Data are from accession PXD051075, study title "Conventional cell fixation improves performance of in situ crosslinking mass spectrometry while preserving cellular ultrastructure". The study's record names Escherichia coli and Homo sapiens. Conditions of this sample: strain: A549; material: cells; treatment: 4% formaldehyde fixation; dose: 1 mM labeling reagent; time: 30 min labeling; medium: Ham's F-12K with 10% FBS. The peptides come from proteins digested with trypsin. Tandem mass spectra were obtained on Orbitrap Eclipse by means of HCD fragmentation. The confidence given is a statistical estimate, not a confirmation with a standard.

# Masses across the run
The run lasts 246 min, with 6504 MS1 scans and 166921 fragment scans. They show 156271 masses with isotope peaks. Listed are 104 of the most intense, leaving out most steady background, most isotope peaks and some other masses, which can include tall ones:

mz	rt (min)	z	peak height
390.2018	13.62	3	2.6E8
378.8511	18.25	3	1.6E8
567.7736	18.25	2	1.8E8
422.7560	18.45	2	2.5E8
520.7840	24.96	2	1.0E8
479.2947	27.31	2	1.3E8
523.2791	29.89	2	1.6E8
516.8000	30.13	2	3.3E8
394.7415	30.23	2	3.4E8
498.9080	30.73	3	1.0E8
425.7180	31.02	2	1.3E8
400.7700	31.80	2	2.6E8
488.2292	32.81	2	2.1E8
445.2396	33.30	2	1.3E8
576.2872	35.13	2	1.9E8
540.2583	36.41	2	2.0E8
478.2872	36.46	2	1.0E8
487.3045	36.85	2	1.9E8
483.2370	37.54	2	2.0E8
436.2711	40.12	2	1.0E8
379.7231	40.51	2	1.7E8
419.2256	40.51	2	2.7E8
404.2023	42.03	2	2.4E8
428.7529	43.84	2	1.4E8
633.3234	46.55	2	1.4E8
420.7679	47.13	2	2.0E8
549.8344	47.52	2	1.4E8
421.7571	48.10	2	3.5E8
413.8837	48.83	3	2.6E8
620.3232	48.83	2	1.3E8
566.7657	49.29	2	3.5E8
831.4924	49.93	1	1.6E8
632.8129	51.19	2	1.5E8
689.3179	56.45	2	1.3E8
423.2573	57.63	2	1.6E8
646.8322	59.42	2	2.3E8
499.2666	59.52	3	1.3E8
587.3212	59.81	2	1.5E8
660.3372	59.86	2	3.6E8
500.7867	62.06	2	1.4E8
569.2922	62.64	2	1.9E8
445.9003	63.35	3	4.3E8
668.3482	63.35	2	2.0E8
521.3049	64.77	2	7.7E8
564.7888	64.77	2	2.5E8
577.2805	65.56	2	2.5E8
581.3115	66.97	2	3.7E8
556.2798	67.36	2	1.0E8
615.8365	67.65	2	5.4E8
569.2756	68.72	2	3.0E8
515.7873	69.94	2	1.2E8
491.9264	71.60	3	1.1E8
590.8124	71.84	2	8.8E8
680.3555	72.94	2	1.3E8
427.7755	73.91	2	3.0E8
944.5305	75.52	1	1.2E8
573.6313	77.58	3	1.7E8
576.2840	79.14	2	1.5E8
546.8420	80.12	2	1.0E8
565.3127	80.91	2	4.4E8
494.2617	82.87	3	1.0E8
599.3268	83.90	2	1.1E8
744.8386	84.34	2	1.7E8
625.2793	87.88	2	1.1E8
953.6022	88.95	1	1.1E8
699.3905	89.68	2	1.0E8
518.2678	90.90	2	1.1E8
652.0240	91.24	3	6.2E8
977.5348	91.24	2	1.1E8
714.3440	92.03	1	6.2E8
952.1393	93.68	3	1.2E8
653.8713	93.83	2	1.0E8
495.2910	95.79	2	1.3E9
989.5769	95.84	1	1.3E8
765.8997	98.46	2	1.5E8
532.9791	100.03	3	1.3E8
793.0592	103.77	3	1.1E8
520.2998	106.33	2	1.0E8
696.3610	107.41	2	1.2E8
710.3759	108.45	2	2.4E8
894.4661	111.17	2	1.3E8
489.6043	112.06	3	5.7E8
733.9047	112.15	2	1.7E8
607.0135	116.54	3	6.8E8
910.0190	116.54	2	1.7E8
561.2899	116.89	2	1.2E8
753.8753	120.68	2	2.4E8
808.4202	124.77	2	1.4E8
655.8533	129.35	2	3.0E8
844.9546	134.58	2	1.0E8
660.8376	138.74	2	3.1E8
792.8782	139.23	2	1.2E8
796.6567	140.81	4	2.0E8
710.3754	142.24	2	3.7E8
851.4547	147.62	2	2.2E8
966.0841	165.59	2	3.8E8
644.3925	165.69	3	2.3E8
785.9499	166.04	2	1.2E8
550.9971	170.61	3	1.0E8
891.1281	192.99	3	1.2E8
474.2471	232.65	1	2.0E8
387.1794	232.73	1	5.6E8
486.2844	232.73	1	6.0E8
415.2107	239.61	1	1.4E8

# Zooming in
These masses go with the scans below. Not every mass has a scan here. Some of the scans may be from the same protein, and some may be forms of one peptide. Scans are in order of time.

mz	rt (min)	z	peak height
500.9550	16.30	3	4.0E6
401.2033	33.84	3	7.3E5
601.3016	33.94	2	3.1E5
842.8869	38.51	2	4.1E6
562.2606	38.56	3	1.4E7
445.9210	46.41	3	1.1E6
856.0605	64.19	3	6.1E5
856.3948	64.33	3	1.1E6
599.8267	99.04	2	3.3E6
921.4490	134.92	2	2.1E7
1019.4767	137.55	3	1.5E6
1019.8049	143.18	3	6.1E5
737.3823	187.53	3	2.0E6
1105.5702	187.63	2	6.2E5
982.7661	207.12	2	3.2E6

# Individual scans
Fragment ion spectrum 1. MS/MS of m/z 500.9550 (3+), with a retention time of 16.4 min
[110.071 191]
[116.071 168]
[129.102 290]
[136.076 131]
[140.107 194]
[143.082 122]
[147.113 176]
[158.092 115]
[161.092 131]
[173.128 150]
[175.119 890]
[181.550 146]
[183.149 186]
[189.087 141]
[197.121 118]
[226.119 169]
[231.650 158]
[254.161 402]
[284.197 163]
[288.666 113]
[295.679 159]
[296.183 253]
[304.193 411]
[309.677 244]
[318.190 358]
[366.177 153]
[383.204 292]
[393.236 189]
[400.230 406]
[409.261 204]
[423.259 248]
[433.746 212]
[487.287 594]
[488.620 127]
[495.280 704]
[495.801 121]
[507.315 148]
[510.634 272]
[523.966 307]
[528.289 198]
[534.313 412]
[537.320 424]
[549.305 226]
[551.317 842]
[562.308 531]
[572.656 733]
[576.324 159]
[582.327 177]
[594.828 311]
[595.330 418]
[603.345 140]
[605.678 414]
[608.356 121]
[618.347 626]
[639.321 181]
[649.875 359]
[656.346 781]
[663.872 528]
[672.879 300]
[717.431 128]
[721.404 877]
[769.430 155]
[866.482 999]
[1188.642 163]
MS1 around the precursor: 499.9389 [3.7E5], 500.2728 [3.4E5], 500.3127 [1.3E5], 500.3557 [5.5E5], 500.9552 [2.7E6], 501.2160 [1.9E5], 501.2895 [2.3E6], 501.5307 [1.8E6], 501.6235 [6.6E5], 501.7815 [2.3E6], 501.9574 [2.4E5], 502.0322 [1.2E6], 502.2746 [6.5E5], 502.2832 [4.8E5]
Candidate: RRPPQPIQQPQR (confidence 99%)
From: Disintegrin and metalloproteinase domain-containing protein 10 (ADAM10, O14672)
Ion assignments: y1-NH3 (158.092); y1 (175.119); b3-NH3++ (197.121); internal PQ (226.119); b4++ (254.161); b2-NH3 (296.183); b5-NH3++ (309.677); b5++ (318.190); y3-NH3 (383.204); b3-NH3 (393.236); y3 (400.230); b7++ (423.259); y7++ (433.746); b8++ (487.287); prec-NH3+++ (495.280); b4 (507.315); y4 (528.289); b9++ (551.317); y10++ (594.828); y10++ M+1 (595.330); b5-NH3 (618.347); y5-NH3 (639.321); y5 (656.346); b11++ (663.872); y11++ (672.879); y6 (769.430); y7 (866.482); y10 (1188.642)

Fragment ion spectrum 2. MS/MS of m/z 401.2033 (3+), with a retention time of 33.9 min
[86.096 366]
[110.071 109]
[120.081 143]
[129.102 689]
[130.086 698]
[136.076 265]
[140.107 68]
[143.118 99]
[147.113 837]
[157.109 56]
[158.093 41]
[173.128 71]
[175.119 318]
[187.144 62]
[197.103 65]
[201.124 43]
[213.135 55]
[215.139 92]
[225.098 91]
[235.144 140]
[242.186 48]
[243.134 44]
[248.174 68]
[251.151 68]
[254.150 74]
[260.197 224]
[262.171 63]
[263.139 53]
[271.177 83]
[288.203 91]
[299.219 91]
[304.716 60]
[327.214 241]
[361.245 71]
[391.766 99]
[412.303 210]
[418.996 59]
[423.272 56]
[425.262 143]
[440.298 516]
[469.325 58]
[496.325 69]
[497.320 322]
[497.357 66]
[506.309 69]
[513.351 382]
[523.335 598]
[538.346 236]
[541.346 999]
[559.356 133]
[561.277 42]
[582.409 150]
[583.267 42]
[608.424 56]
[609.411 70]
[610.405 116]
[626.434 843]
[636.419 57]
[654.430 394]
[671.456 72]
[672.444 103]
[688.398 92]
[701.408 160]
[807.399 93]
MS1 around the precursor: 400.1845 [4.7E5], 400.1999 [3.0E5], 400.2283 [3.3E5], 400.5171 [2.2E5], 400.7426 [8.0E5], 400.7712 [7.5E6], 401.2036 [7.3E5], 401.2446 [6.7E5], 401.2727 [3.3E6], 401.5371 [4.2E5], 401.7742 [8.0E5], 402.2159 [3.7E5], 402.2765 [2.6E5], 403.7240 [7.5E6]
Candidate: AVSHEDQFLR (confidence 90%)
From: Disintegrin and metalloproteinase domain-containing protein 10 (ADAM10, O14672)
Ion assignments: imm L/I (86.096); imm H (110.071); imm F (120.081); a2 (143.118); y1-H2O (157.109); y1-NH3 (158.093); y1 (175.119); y2-NH3 (271.177); y2 (288.203); y6 (807.399)
Another precursor seems to contribute: RGILTLK (2+, m/z 400.77): y1 (147.113); y2 (260.197); b3 (327.214); y3 (361.245); b4 (440.298); b5 (541.346); b6 (654.430)

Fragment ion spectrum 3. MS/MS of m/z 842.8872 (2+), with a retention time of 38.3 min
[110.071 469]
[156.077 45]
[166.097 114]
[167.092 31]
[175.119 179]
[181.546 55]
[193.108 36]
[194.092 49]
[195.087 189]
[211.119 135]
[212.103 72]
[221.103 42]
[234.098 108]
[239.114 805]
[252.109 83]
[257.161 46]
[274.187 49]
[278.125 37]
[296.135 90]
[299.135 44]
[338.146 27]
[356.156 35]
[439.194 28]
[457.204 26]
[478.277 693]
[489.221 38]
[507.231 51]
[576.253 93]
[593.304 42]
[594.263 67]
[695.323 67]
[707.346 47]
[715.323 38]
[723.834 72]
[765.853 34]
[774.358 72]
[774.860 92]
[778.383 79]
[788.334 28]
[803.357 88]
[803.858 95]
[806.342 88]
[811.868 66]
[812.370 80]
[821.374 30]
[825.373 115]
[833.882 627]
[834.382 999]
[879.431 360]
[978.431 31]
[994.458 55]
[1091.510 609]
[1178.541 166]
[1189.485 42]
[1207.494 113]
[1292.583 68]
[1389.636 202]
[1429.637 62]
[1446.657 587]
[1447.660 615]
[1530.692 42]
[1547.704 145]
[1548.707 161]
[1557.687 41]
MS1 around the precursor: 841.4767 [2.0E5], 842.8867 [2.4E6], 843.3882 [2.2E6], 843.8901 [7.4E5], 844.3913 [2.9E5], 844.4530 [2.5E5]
Candidate: HTGPNSPDTANDGFVR (confidence 99%)
From: Heterogeneous nuclear ribonucleoprotein H (HNRNPH1, P31943) (or a close relative)
Ion assignments: imm H (110.071); y1 (175.119); a2 (211.119); internal PN (212.103); b2-H2O (221.103); b2 (239.114); y2-NH3 (257.161); y2 (274.187); b3-H2O (278.125); b3 (296.135); internal PNS (299.135); internal GPNS (356.156); y4 (478.277); b5-H2O (489.221); b5 (507.231); b6-H2O (576.253); y5 (593.304); b6 (594.263); y13++ (695.323); y6 (707.346); y14-NH3++ (715.323); y14++ (723.834); y15++ (774.358); y15++ M+1 (774.860); y7 (778.383); b8-H2O (788.334); b8 (806.342); prec-H2O++ (833.882); prec-H2O++ M+1 (834.382); y8 (879.431); b10 (978.431); y9 (994.458); y10 (1091.510); y11 (1178.541); b12-H2O (1189.485); b12 (1207.494); y12 (1292.583); y13 (1389.636); y14-NH3 (1429.637); y14 (1446.657); y14 M+1 (1447.660); y15-NH3 (1530.692); y15 (1547.704); y15 M+1 (1548.707)

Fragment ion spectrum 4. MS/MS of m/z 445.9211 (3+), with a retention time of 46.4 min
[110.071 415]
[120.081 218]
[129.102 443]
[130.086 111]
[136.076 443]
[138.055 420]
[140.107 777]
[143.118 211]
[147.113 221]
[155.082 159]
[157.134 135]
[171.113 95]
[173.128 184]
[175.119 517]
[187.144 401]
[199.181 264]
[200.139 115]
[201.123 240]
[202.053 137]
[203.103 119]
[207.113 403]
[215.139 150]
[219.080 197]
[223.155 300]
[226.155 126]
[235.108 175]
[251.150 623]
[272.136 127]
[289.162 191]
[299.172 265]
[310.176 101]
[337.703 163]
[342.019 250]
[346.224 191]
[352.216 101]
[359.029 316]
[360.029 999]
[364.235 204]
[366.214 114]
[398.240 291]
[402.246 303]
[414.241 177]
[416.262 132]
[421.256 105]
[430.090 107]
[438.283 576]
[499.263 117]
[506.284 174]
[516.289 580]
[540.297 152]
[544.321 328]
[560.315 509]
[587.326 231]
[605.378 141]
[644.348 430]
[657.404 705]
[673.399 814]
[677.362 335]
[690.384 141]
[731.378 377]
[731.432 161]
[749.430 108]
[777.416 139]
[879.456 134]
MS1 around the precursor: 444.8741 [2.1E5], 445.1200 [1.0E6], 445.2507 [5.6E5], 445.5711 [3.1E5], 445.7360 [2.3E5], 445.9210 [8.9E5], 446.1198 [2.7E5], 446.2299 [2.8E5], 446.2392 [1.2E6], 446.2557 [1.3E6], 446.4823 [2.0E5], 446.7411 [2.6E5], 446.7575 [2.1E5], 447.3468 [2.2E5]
Candidate: no confident match

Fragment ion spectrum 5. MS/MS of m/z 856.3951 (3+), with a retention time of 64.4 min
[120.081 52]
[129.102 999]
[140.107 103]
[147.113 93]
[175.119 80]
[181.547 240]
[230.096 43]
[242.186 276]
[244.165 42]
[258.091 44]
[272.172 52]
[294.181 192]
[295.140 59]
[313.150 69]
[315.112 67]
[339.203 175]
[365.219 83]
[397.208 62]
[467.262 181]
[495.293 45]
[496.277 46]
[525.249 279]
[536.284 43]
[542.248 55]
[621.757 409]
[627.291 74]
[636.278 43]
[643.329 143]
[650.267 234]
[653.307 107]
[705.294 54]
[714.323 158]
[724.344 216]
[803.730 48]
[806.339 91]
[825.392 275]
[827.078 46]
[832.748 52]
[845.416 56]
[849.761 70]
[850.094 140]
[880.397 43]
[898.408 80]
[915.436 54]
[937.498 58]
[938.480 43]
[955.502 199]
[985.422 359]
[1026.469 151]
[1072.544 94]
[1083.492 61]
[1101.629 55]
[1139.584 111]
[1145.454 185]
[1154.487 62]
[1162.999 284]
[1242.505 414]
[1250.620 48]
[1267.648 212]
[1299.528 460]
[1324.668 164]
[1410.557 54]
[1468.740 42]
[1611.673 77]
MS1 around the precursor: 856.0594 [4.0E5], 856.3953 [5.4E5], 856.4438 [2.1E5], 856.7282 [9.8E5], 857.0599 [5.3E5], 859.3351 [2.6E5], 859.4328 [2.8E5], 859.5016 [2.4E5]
Candidate: LKPGK(prop)QC(cam)SPSQGPC(cam)C(cam)TAQC(cam)AFK at M+1 (confidence 90%)
From: Disintegrin and metalloproteinase domain-containing protein 10 (ADAM10, O14672)
Ion assignments: imm F (120.081); y1-H2O (129.102); y1 (147.113); internal PC(cam)-CO (230.096); b2 (242.186); internal PC(cam) (258.091); y2 (294.181); internal PSQ-H2O (295.140); internal PSQ (313.150); internal GPC(cam) (315.112); internal PGK(prop) (339.203); y3 (365.219); internal PGK(prop)Q (467.262); y4 (525.249); y10++ (621.757); internal PGK(prop)QC(cam) (627.291); y5-NH3 (636.278); y11++ (650.267); y5 (653.307); y12-H2O++ (705.294); internal PGK(prop)QC(cam)S (714.323); y6 (724.344); y14++ (806.339); y7 (825.392); b8-H2O (937.498); b8-NH3 (938.480); b8 (955.502); y8 (985.422); b10 (1139.584); y9 (1145.454); y20-NH3++ (1154.487); y20++ (1162.999); y10 (1242.505); b11-NH3 (1250.620); b11 (1267.648); y11 (1299.528); b12 (1324.668); y12-NH3 (1410.557); y14 (1611.673)

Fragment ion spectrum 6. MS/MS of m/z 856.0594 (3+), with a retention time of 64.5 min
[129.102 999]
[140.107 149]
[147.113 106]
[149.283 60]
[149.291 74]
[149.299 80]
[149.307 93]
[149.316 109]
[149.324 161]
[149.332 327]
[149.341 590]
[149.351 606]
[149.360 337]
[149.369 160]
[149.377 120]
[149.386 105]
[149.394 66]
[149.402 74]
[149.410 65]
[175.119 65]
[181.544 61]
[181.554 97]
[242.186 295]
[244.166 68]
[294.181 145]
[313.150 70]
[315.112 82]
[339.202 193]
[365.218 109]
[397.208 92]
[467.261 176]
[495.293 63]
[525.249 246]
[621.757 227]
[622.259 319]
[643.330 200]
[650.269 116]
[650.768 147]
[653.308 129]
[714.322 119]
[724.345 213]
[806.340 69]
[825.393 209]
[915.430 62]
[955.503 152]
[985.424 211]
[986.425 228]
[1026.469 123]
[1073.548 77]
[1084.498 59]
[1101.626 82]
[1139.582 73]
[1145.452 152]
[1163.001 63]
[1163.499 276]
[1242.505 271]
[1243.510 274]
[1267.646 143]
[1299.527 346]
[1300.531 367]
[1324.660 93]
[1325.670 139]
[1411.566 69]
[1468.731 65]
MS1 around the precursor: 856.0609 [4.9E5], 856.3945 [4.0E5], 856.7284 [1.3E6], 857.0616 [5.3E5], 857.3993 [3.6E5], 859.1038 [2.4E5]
Candidate: LKPGK(prop)QC(cam)SPSQGPC(cam)C(cam)TAQC(cam)AFK (confidence 85%)
From: Disintegrin and metalloproteinase domain-containing protein 10 (ADAM10, O14672)
Ion assignments: y1-H2O (129.102); y1 (147.113); b2 (242.186); y2 (294.181); internal PSQ (313.150); internal GPC(cam) (315.112); internal PGK(prop) (339.202); y3 (365.218); internal PGK(prop)Q (467.261); y4 (525.249); y10++ (621.757); y10++ M+1 (622.259); y11++ (650.269); y11++ M+1 (650.768); y5 (653.308); internal PGK(prop)QC(cam)S (714.322); y6 (724.345); y14++ (806.340); y7 (825.393); b8 (955.503); y8 (985.424); y8 M+1 (986.425); b10 (1139.582); y9 (1145.452); y20++ (1163.001); y10 (1242.505); y10 M+1 (1243.510); b11 (1267.646); y11 (1299.527); y11 M+1 (1300.531); b12 (1324.660); b12 M+1 (1325.670)

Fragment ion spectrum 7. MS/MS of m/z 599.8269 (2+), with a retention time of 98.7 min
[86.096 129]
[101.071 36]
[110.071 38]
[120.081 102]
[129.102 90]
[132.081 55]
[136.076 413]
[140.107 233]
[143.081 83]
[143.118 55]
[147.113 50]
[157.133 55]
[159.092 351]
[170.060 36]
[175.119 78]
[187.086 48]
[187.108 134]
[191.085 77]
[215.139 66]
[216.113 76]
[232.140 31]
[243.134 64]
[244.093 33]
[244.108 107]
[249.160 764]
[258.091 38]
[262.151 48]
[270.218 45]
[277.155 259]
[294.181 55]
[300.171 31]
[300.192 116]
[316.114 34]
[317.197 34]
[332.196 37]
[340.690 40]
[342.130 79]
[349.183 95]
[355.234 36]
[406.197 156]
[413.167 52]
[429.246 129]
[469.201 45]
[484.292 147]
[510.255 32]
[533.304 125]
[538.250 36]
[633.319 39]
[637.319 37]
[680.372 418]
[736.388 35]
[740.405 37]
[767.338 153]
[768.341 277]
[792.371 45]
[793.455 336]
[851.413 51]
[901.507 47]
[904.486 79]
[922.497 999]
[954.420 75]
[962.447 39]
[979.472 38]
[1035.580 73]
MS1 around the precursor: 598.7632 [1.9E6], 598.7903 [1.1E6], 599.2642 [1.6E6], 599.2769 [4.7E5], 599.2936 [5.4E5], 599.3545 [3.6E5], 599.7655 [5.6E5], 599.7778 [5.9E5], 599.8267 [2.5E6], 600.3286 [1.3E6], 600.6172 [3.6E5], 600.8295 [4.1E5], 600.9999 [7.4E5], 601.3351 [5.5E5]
Candidate: YIEIFK(prop)SSR (confidence 90%)
From: Heterogeneous nuclear ribonucleoprotein H (HNRNPH1, P31943) (or a close relative)
Ion assignments: imm L/I (86.096); imm F (120.081); imm Y (136.076); y1 (175.119); internal IE-CO (215.139); internal IE (243.134); a2 (249.160); y2 (262.151); b2 (277.155); internal FK(prop) (332.196); y5++ (340.690); y3 (349.183); b3 (406.197); y4 (533.304); y5 (680.372); y6 (793.455); y7-H2O (904.486); y7 (922.497); y8 (1035.580)

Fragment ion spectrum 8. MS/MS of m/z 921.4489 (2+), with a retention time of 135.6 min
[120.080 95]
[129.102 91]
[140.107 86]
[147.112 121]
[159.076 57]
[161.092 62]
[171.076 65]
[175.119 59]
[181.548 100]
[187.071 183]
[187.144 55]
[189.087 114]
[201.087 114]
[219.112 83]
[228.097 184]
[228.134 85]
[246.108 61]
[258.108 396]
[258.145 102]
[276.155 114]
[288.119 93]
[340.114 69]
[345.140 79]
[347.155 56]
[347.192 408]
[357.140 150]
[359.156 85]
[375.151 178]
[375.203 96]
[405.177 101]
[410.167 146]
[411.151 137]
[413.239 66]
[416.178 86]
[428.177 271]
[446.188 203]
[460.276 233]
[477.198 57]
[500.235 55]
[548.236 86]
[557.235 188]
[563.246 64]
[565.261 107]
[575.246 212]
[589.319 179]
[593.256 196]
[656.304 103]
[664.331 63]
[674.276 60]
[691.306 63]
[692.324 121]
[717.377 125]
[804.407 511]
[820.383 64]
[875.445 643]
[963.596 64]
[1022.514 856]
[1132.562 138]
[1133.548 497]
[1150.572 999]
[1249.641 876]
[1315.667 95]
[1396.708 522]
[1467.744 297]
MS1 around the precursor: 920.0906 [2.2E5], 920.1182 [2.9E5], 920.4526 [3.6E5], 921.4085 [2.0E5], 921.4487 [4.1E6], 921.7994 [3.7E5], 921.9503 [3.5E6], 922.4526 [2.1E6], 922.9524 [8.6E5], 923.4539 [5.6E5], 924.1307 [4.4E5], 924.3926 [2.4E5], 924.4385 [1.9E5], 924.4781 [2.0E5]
Candidate: STGEAFVQFASQEIAEK (confidence 99%)
From: Heterogeneous nuclear ribonucleoprotein H (HNRNPH1, P31943) (or a close relative)
Ion assignments: imm F (120.080); y1-H2O (129.102); y1 (147.112); internal TG (159.076); a2 (161.092); b2-H2O (171.076); internal GE (187.071); b2 (189.087); internal EA (201.087); internal AF (219.112); b3-H2O (228.097); internal VQ (228.134); b3 (246.108); internal QE (258.108); y2-H2O (258.145); y2 (276.155); internal TGE (288.119); internal SQE (345.140); a4 (347.155); y3 (347.192); b4-H2O (357.140); internal TGEA (359.156); b4 (375.151); internal FVQ (375.203); internal GEAF (405.177); internal ASQE (416.178); b5-H2O (428.177); b5 (446.188); y4 (460.276); a6 (565.261); b6-H2O (575.246); y5 (589.319); b6 (593.256); a7 (664.331); b7 (692.324); y6 (717.377); y7 (804.407); b8 (820.383); y8 (875.445); y9 (1022.514); y10-H2O (1132.562); y10-NH3 (1133.548); y10 (1150.572); y11 (1249.641); y12 (1396.708); y13 (1467.744)

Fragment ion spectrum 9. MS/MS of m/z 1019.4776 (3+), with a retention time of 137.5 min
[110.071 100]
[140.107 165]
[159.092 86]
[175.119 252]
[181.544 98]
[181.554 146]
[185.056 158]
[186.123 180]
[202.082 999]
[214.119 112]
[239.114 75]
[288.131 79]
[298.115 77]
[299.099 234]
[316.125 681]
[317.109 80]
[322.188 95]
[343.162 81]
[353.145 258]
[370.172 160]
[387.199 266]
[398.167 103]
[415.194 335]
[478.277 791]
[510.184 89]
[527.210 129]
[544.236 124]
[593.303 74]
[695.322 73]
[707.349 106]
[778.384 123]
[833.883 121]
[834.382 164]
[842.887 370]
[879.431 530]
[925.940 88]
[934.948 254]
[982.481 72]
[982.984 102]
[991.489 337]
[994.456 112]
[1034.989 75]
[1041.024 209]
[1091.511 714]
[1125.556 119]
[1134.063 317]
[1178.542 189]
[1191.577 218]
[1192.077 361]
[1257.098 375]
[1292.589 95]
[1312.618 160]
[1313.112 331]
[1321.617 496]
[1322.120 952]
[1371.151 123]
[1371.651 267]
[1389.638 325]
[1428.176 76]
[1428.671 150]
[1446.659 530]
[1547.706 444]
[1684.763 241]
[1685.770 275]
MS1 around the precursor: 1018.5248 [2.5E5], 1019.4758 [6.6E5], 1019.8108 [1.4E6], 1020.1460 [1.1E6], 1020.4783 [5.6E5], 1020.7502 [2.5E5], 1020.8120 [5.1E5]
Relative to scan 3, the neutral mass is about 1371.65 Da heavier. The peaks in common include scan 3's y9, y10, y11, y12, y13, y13++, y14 and y15.
Candidate: SNNVEMDWVLK(prop)HTGPNSPDTANDGFVR (confidence 90%)
From: Heterogeneous nuclear ribonucleoprotein H (HNRNPH1, P31943)
Ion assignments: imm H (110.071); imm W (159.092); y1 (175.119); b2-NH3 (185.056); internal NV-CO (186.123); b2 (202.082); internal NV (214.119); internal HT (239.114); a3 (288.131); b3-H2O (298.115); b3-NH3 (299.099); b3 (316.125); internal K(prop)H (322.188); internal NVE (343.162); internal TGPN (370.172); a4 (387.199); b4-NH3 (398.167); b4 (415.194); y4 (478.277); b5-NH3 (527.210); b5 (544.236); y5 (593.303); y13++ (695.322); y6 (707.349); y7 (778.384); y16-H2O++ (833.883); y16-H2O++ M+1 (834.382); y16++ (842.887); y8 (879.431); y17-H2O++ (925.940); y17++ (934.948); y18-H2O++ (982.481); y18-NH3++ (982.984); y18++ (991.489); y9 (994.456); y19++ (1041.024); y10 (1091.511); y20-NH3++ (1125.556); y20++ (1134.063); y11 (1178.542); y21++ (1191.577); y21++ M+1 (1192.077); y22++ (1257.098); y12 (1292.589); y23-H2O++ (1312.618); y23-NH3++ (1313.112); y23++ (1321.617); y23++ M+1 (1322.120); y24++ (1371.151); y24++ M+1 (1371.651); y13 (1389.638); y25++ (1428.176); y25++ M+1 (1428.671); y14 (1446.659); y15 (1547.706); y16 (1684.763); y16 M+1 (1685.770)

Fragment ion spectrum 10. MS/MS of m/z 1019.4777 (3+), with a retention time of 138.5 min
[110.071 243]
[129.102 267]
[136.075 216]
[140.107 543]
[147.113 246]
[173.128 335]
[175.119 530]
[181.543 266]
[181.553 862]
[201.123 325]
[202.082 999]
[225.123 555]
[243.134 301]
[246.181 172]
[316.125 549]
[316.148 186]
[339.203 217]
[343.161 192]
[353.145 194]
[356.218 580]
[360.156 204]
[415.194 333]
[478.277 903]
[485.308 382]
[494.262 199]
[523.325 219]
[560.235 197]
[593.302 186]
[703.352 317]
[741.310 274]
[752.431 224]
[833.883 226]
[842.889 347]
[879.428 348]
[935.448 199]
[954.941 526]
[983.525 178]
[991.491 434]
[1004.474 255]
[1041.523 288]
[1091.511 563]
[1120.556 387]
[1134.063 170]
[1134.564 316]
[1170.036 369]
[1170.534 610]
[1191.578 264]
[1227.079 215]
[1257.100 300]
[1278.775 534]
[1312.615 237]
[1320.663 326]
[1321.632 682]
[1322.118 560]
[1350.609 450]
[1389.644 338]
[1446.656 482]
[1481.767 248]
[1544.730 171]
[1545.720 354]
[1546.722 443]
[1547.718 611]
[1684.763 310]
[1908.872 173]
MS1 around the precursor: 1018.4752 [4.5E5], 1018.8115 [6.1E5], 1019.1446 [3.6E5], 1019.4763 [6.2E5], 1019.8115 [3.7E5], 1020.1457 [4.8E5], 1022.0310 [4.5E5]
The same precursor as scan 9. The peaks in common include that scan's y15, y16, y16++, y18++, y20++, y21++, y22++ and y23++.
Candidate: SNNVEMDWVLK(prop)HTGPNSPDTANDGFVR (confidence 90%)
From: Heterogeneous nuclear ribonucleoprotein H (HNRNPH1, P31943)
Ion assignments: imm H (110.071); y1 (175.119); b2 (202.082); b3 (316.125); internal NVE (343.161); b4 (415.194); y4 (478.277); y5 (593.302); y16-H2O++ (833.883); y16++ (842.889); y8 (879.428); y18++ (991.491); y10 (1091.511); y20++ (1134.063); y20++ M+1 (1134.564); b10-H2O (1170.534); y21++ (1191.578); y22++ (1257.100); y23-H2O++ (1312.615); y23++ (1321.632); y13 (1389.644); y14 (1446.656); y15 (1547.718); y16 (1684.763)

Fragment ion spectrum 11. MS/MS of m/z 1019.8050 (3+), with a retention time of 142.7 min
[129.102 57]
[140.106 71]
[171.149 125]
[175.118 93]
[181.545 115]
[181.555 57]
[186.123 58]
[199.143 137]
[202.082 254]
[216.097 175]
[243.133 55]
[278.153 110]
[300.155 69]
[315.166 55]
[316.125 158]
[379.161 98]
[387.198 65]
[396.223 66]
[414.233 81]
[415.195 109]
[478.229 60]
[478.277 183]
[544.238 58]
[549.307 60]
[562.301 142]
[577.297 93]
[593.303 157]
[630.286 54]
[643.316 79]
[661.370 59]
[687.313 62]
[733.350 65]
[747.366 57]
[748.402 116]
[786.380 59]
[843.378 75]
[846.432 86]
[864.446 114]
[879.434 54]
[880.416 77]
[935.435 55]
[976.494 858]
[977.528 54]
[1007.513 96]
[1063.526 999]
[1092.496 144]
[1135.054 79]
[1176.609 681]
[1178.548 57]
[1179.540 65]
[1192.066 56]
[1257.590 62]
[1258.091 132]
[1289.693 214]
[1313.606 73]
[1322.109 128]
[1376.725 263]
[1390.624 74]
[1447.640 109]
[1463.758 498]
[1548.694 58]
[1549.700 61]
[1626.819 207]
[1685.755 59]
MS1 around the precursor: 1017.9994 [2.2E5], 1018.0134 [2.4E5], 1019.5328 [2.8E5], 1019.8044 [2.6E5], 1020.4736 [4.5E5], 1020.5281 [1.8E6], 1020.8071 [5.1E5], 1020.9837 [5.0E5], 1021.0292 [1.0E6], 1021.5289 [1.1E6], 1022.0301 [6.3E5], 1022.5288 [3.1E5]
Candidate: SNNVEMDWVLK(cam)HTGPNSPDTANDGFVR (confidence 25%); else SNNVEMDWVLKH(cam)TGPNSPDTANDGFVR (confidence 10%)
The site of the modification is ambiguous.
From: Heterogeneous nuclear ribonucleoprotein H (HNRNPH1, P31943), if the peptide is right
Ion assignments for the first candidate: y1 (175.118); b2 (202.082); b3 (316.125); a4 (387.198); b4 (415.195); y4 (478.277); b5 (544.238); y5 (593.303); y8 (879.434); y17++ (935.435); y11 (1178.548); y21++ (1192.066); y22++ (1257.590); y22++ M+1 (1258.091); y23-NH3++ (1313.606); y23++ (1322.109)

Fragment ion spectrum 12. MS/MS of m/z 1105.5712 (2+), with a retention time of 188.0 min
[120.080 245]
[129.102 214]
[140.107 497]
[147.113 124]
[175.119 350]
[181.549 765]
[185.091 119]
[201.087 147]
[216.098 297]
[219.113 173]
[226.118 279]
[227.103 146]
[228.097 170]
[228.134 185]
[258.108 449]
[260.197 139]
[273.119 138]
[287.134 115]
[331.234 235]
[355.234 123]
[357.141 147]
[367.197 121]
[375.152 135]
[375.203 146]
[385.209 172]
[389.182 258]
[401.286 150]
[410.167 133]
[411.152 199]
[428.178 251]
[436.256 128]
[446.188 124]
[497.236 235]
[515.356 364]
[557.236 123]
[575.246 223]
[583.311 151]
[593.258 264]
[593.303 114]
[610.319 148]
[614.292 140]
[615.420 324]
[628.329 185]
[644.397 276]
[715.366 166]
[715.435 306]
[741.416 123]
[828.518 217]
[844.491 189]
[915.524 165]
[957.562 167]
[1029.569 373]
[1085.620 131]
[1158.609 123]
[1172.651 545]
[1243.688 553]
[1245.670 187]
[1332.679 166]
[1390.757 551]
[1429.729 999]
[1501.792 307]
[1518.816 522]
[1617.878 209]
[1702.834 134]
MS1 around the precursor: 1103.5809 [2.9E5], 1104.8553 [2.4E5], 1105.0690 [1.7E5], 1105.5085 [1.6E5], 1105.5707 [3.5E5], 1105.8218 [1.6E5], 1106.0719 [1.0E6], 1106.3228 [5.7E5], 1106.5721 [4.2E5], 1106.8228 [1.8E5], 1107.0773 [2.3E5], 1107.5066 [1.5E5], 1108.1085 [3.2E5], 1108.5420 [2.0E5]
Relative to scan 8, the neutral mass is about 368.24 Da heavier. Recurring here: that scan's b4, b5, b6 and y1. Moved by the same mass: scan 8's y2 to 644.397 (y5 here), y3 to 715.435 (y6 here), y4 to 828.518 (y7 here), y5 to 957.562 (y8 here), y6 to 1085.620 (y9 here).
Candidate: STGEAFVQFASQEIAEK(prop)ALK (confidence 90%)
From: Heterogeneous nuclear ribonucleoprotein H (HNRNPH1, P31943) (or a close relative)
Ion assignments: imm F (120.080); y1-H2O (129.102); y1 (147.113); b3-H2O (228.097); internal GEA (258.108); y2 (260.197); internal ASQ (287.134); y3 (331.234); b4-H2O (357.141); internal AEK(prop)-H2O (367.197); b4 (375.152); internal FVQ (375.203); internal AEK(prop) (385.209); b5-H2O (428.178); b5 (446.188); y4 (515.356); b6-H2O (575.246); b6 (593.258); y5 (644.397); y6 (715.435); y7 (828.518); y8 (957.562); y9 (1085.620); y10 (1172.651); y11 (1243.688); y12 (1390.757); y13-NH3 (1501.792); y13 (1518.816); y14 (1617.878)

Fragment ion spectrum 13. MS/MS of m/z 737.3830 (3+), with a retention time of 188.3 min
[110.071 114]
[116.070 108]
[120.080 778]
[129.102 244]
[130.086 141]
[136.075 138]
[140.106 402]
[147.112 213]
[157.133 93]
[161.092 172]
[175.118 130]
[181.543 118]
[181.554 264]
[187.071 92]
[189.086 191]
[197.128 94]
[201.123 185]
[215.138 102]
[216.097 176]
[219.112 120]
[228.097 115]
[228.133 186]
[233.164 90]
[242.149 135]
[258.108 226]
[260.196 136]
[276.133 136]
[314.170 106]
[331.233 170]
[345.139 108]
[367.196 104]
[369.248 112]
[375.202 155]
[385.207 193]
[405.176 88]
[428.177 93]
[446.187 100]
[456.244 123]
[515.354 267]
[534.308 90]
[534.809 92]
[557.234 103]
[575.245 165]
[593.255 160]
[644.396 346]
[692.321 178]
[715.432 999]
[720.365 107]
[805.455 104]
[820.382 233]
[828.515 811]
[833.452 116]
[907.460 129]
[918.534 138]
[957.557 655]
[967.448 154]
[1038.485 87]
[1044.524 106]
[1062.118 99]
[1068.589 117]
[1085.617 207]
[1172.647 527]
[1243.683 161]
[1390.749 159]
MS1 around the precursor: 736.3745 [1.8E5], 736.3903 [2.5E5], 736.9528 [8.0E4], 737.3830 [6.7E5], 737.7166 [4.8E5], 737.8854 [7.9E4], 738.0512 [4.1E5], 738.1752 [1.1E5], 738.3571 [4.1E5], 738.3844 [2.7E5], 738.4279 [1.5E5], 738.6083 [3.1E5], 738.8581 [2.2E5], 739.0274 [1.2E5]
The same neutral mass as scan 12, in a different charge state and at about the same time. Recurring here: scan 12's y5, y6, y7, y8, y9, y10, y11 and y12.
Candidate: STGEAFVQFASQEIAEK(prop)ALK (confidence 90%)
From: Heterogeneous nuclear ribonucleoprotein H (HNRNPH1, P31943) (or a close relative)
Ion assignments: imm F (120.080); y1-H2O (129.102); y1-NH3 (130.086); y1 (147.112); a2 (161.092); internal GE (187.071); b2 (189.086); internal SQ (216.097); internal AF (219.112); b3-H2O (228.097); internal VQ (228.133); internal QE (258.108); y2 (260.196); internal QF (276.133); internal EK(prop) (314.170); y3 (331.233); internal SQE (345.139); internal AEK(prop)-H2O (367.196); internal K(prop)AL (369.248); internal FVQ (375.202); internal AEK(prop) (385.207); internal GEAF (405.176); b5-H2O (428.177); b5 (446.187); internal AEK(prop)A (456.244); y4 (515.354); y9-H2O++ (534.308); y9-H2O++ M+1 (534.809); b6-H2O (575.245); b6 (593.255); y5 (644.396); b7 (692.321); y6 (715.432); b8 (820.382); y7 (828.515); y8 (957.557); b9 (967.448); b10 (1038.485); y9-NH3 (1068.589); y9 (1085.617); y10 (1172.647); y11 (1243.683); y12 (1390.749)

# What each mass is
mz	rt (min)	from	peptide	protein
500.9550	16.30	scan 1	RRPPQPIQQPQR	ADAM10
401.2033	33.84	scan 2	AVSHEDQFLR	ADAM10
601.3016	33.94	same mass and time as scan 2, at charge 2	AVSHEDQFLR	ADAM10
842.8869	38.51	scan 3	HTGPNSPDTANDGFVR	HNRNPH1 (or a close relative)
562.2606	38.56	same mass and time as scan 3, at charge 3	HTGPNSPDTANDGFVR	HNRNPH1 (or a close relative)
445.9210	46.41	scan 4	unassigned	-
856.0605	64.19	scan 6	LKPGK(prop)QC(cam)SPSQGPC(cam)C(cam)TAQC(cam)AFK	ADAM10
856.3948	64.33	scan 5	LKPGK(prop)QC(cam)SPSQGPC(cam)C(cam)TAQC(cam)AFK at M+1	ADAM10
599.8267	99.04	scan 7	YIEIFK(prop)SSR	HNRNPH1 (or a close relative)
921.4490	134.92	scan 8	STGEAFVQFASQEIAEK	HNRNPH1 (or a close relative)
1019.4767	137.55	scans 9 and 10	SNNVEMDWVLK(prop)HTGPNSPDTANDGFVR	HNRNPH1
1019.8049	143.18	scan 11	SNNVEMDWVLK(cam)HTGPNSPDTANDGFVR (only a guess)	HNRNPH1, if the peptide is right
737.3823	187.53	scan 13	STGEAFVQFASQEIAEK(prop)ALK	HNRNPH1 (or a close relative)
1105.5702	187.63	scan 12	STGEAFVQFASQEIAEK(prop)ALK	HNRNPH1 (or a close relative)
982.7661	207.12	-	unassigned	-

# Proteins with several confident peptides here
- Scans 1, 2, 5 and 6: 3 peptides of Disintegrin and metalloproteinase domain-containing protein 10 (ADAM10, O14672). These scans cover residues 52-61, 497-518 and 723-734 of its 748 residues.
- Scans 3, 7, 8, 9, 10, 12 and 13: 5 peptides of Heterogeneous nuclear ribonucleoprotein H (HNRNPH1, P31943). These scans cover residues 88-114, 151-170 and 180-188 of its 449 residues. 4 of the peptides could also come from a close relative. Scan 11 may belong here too.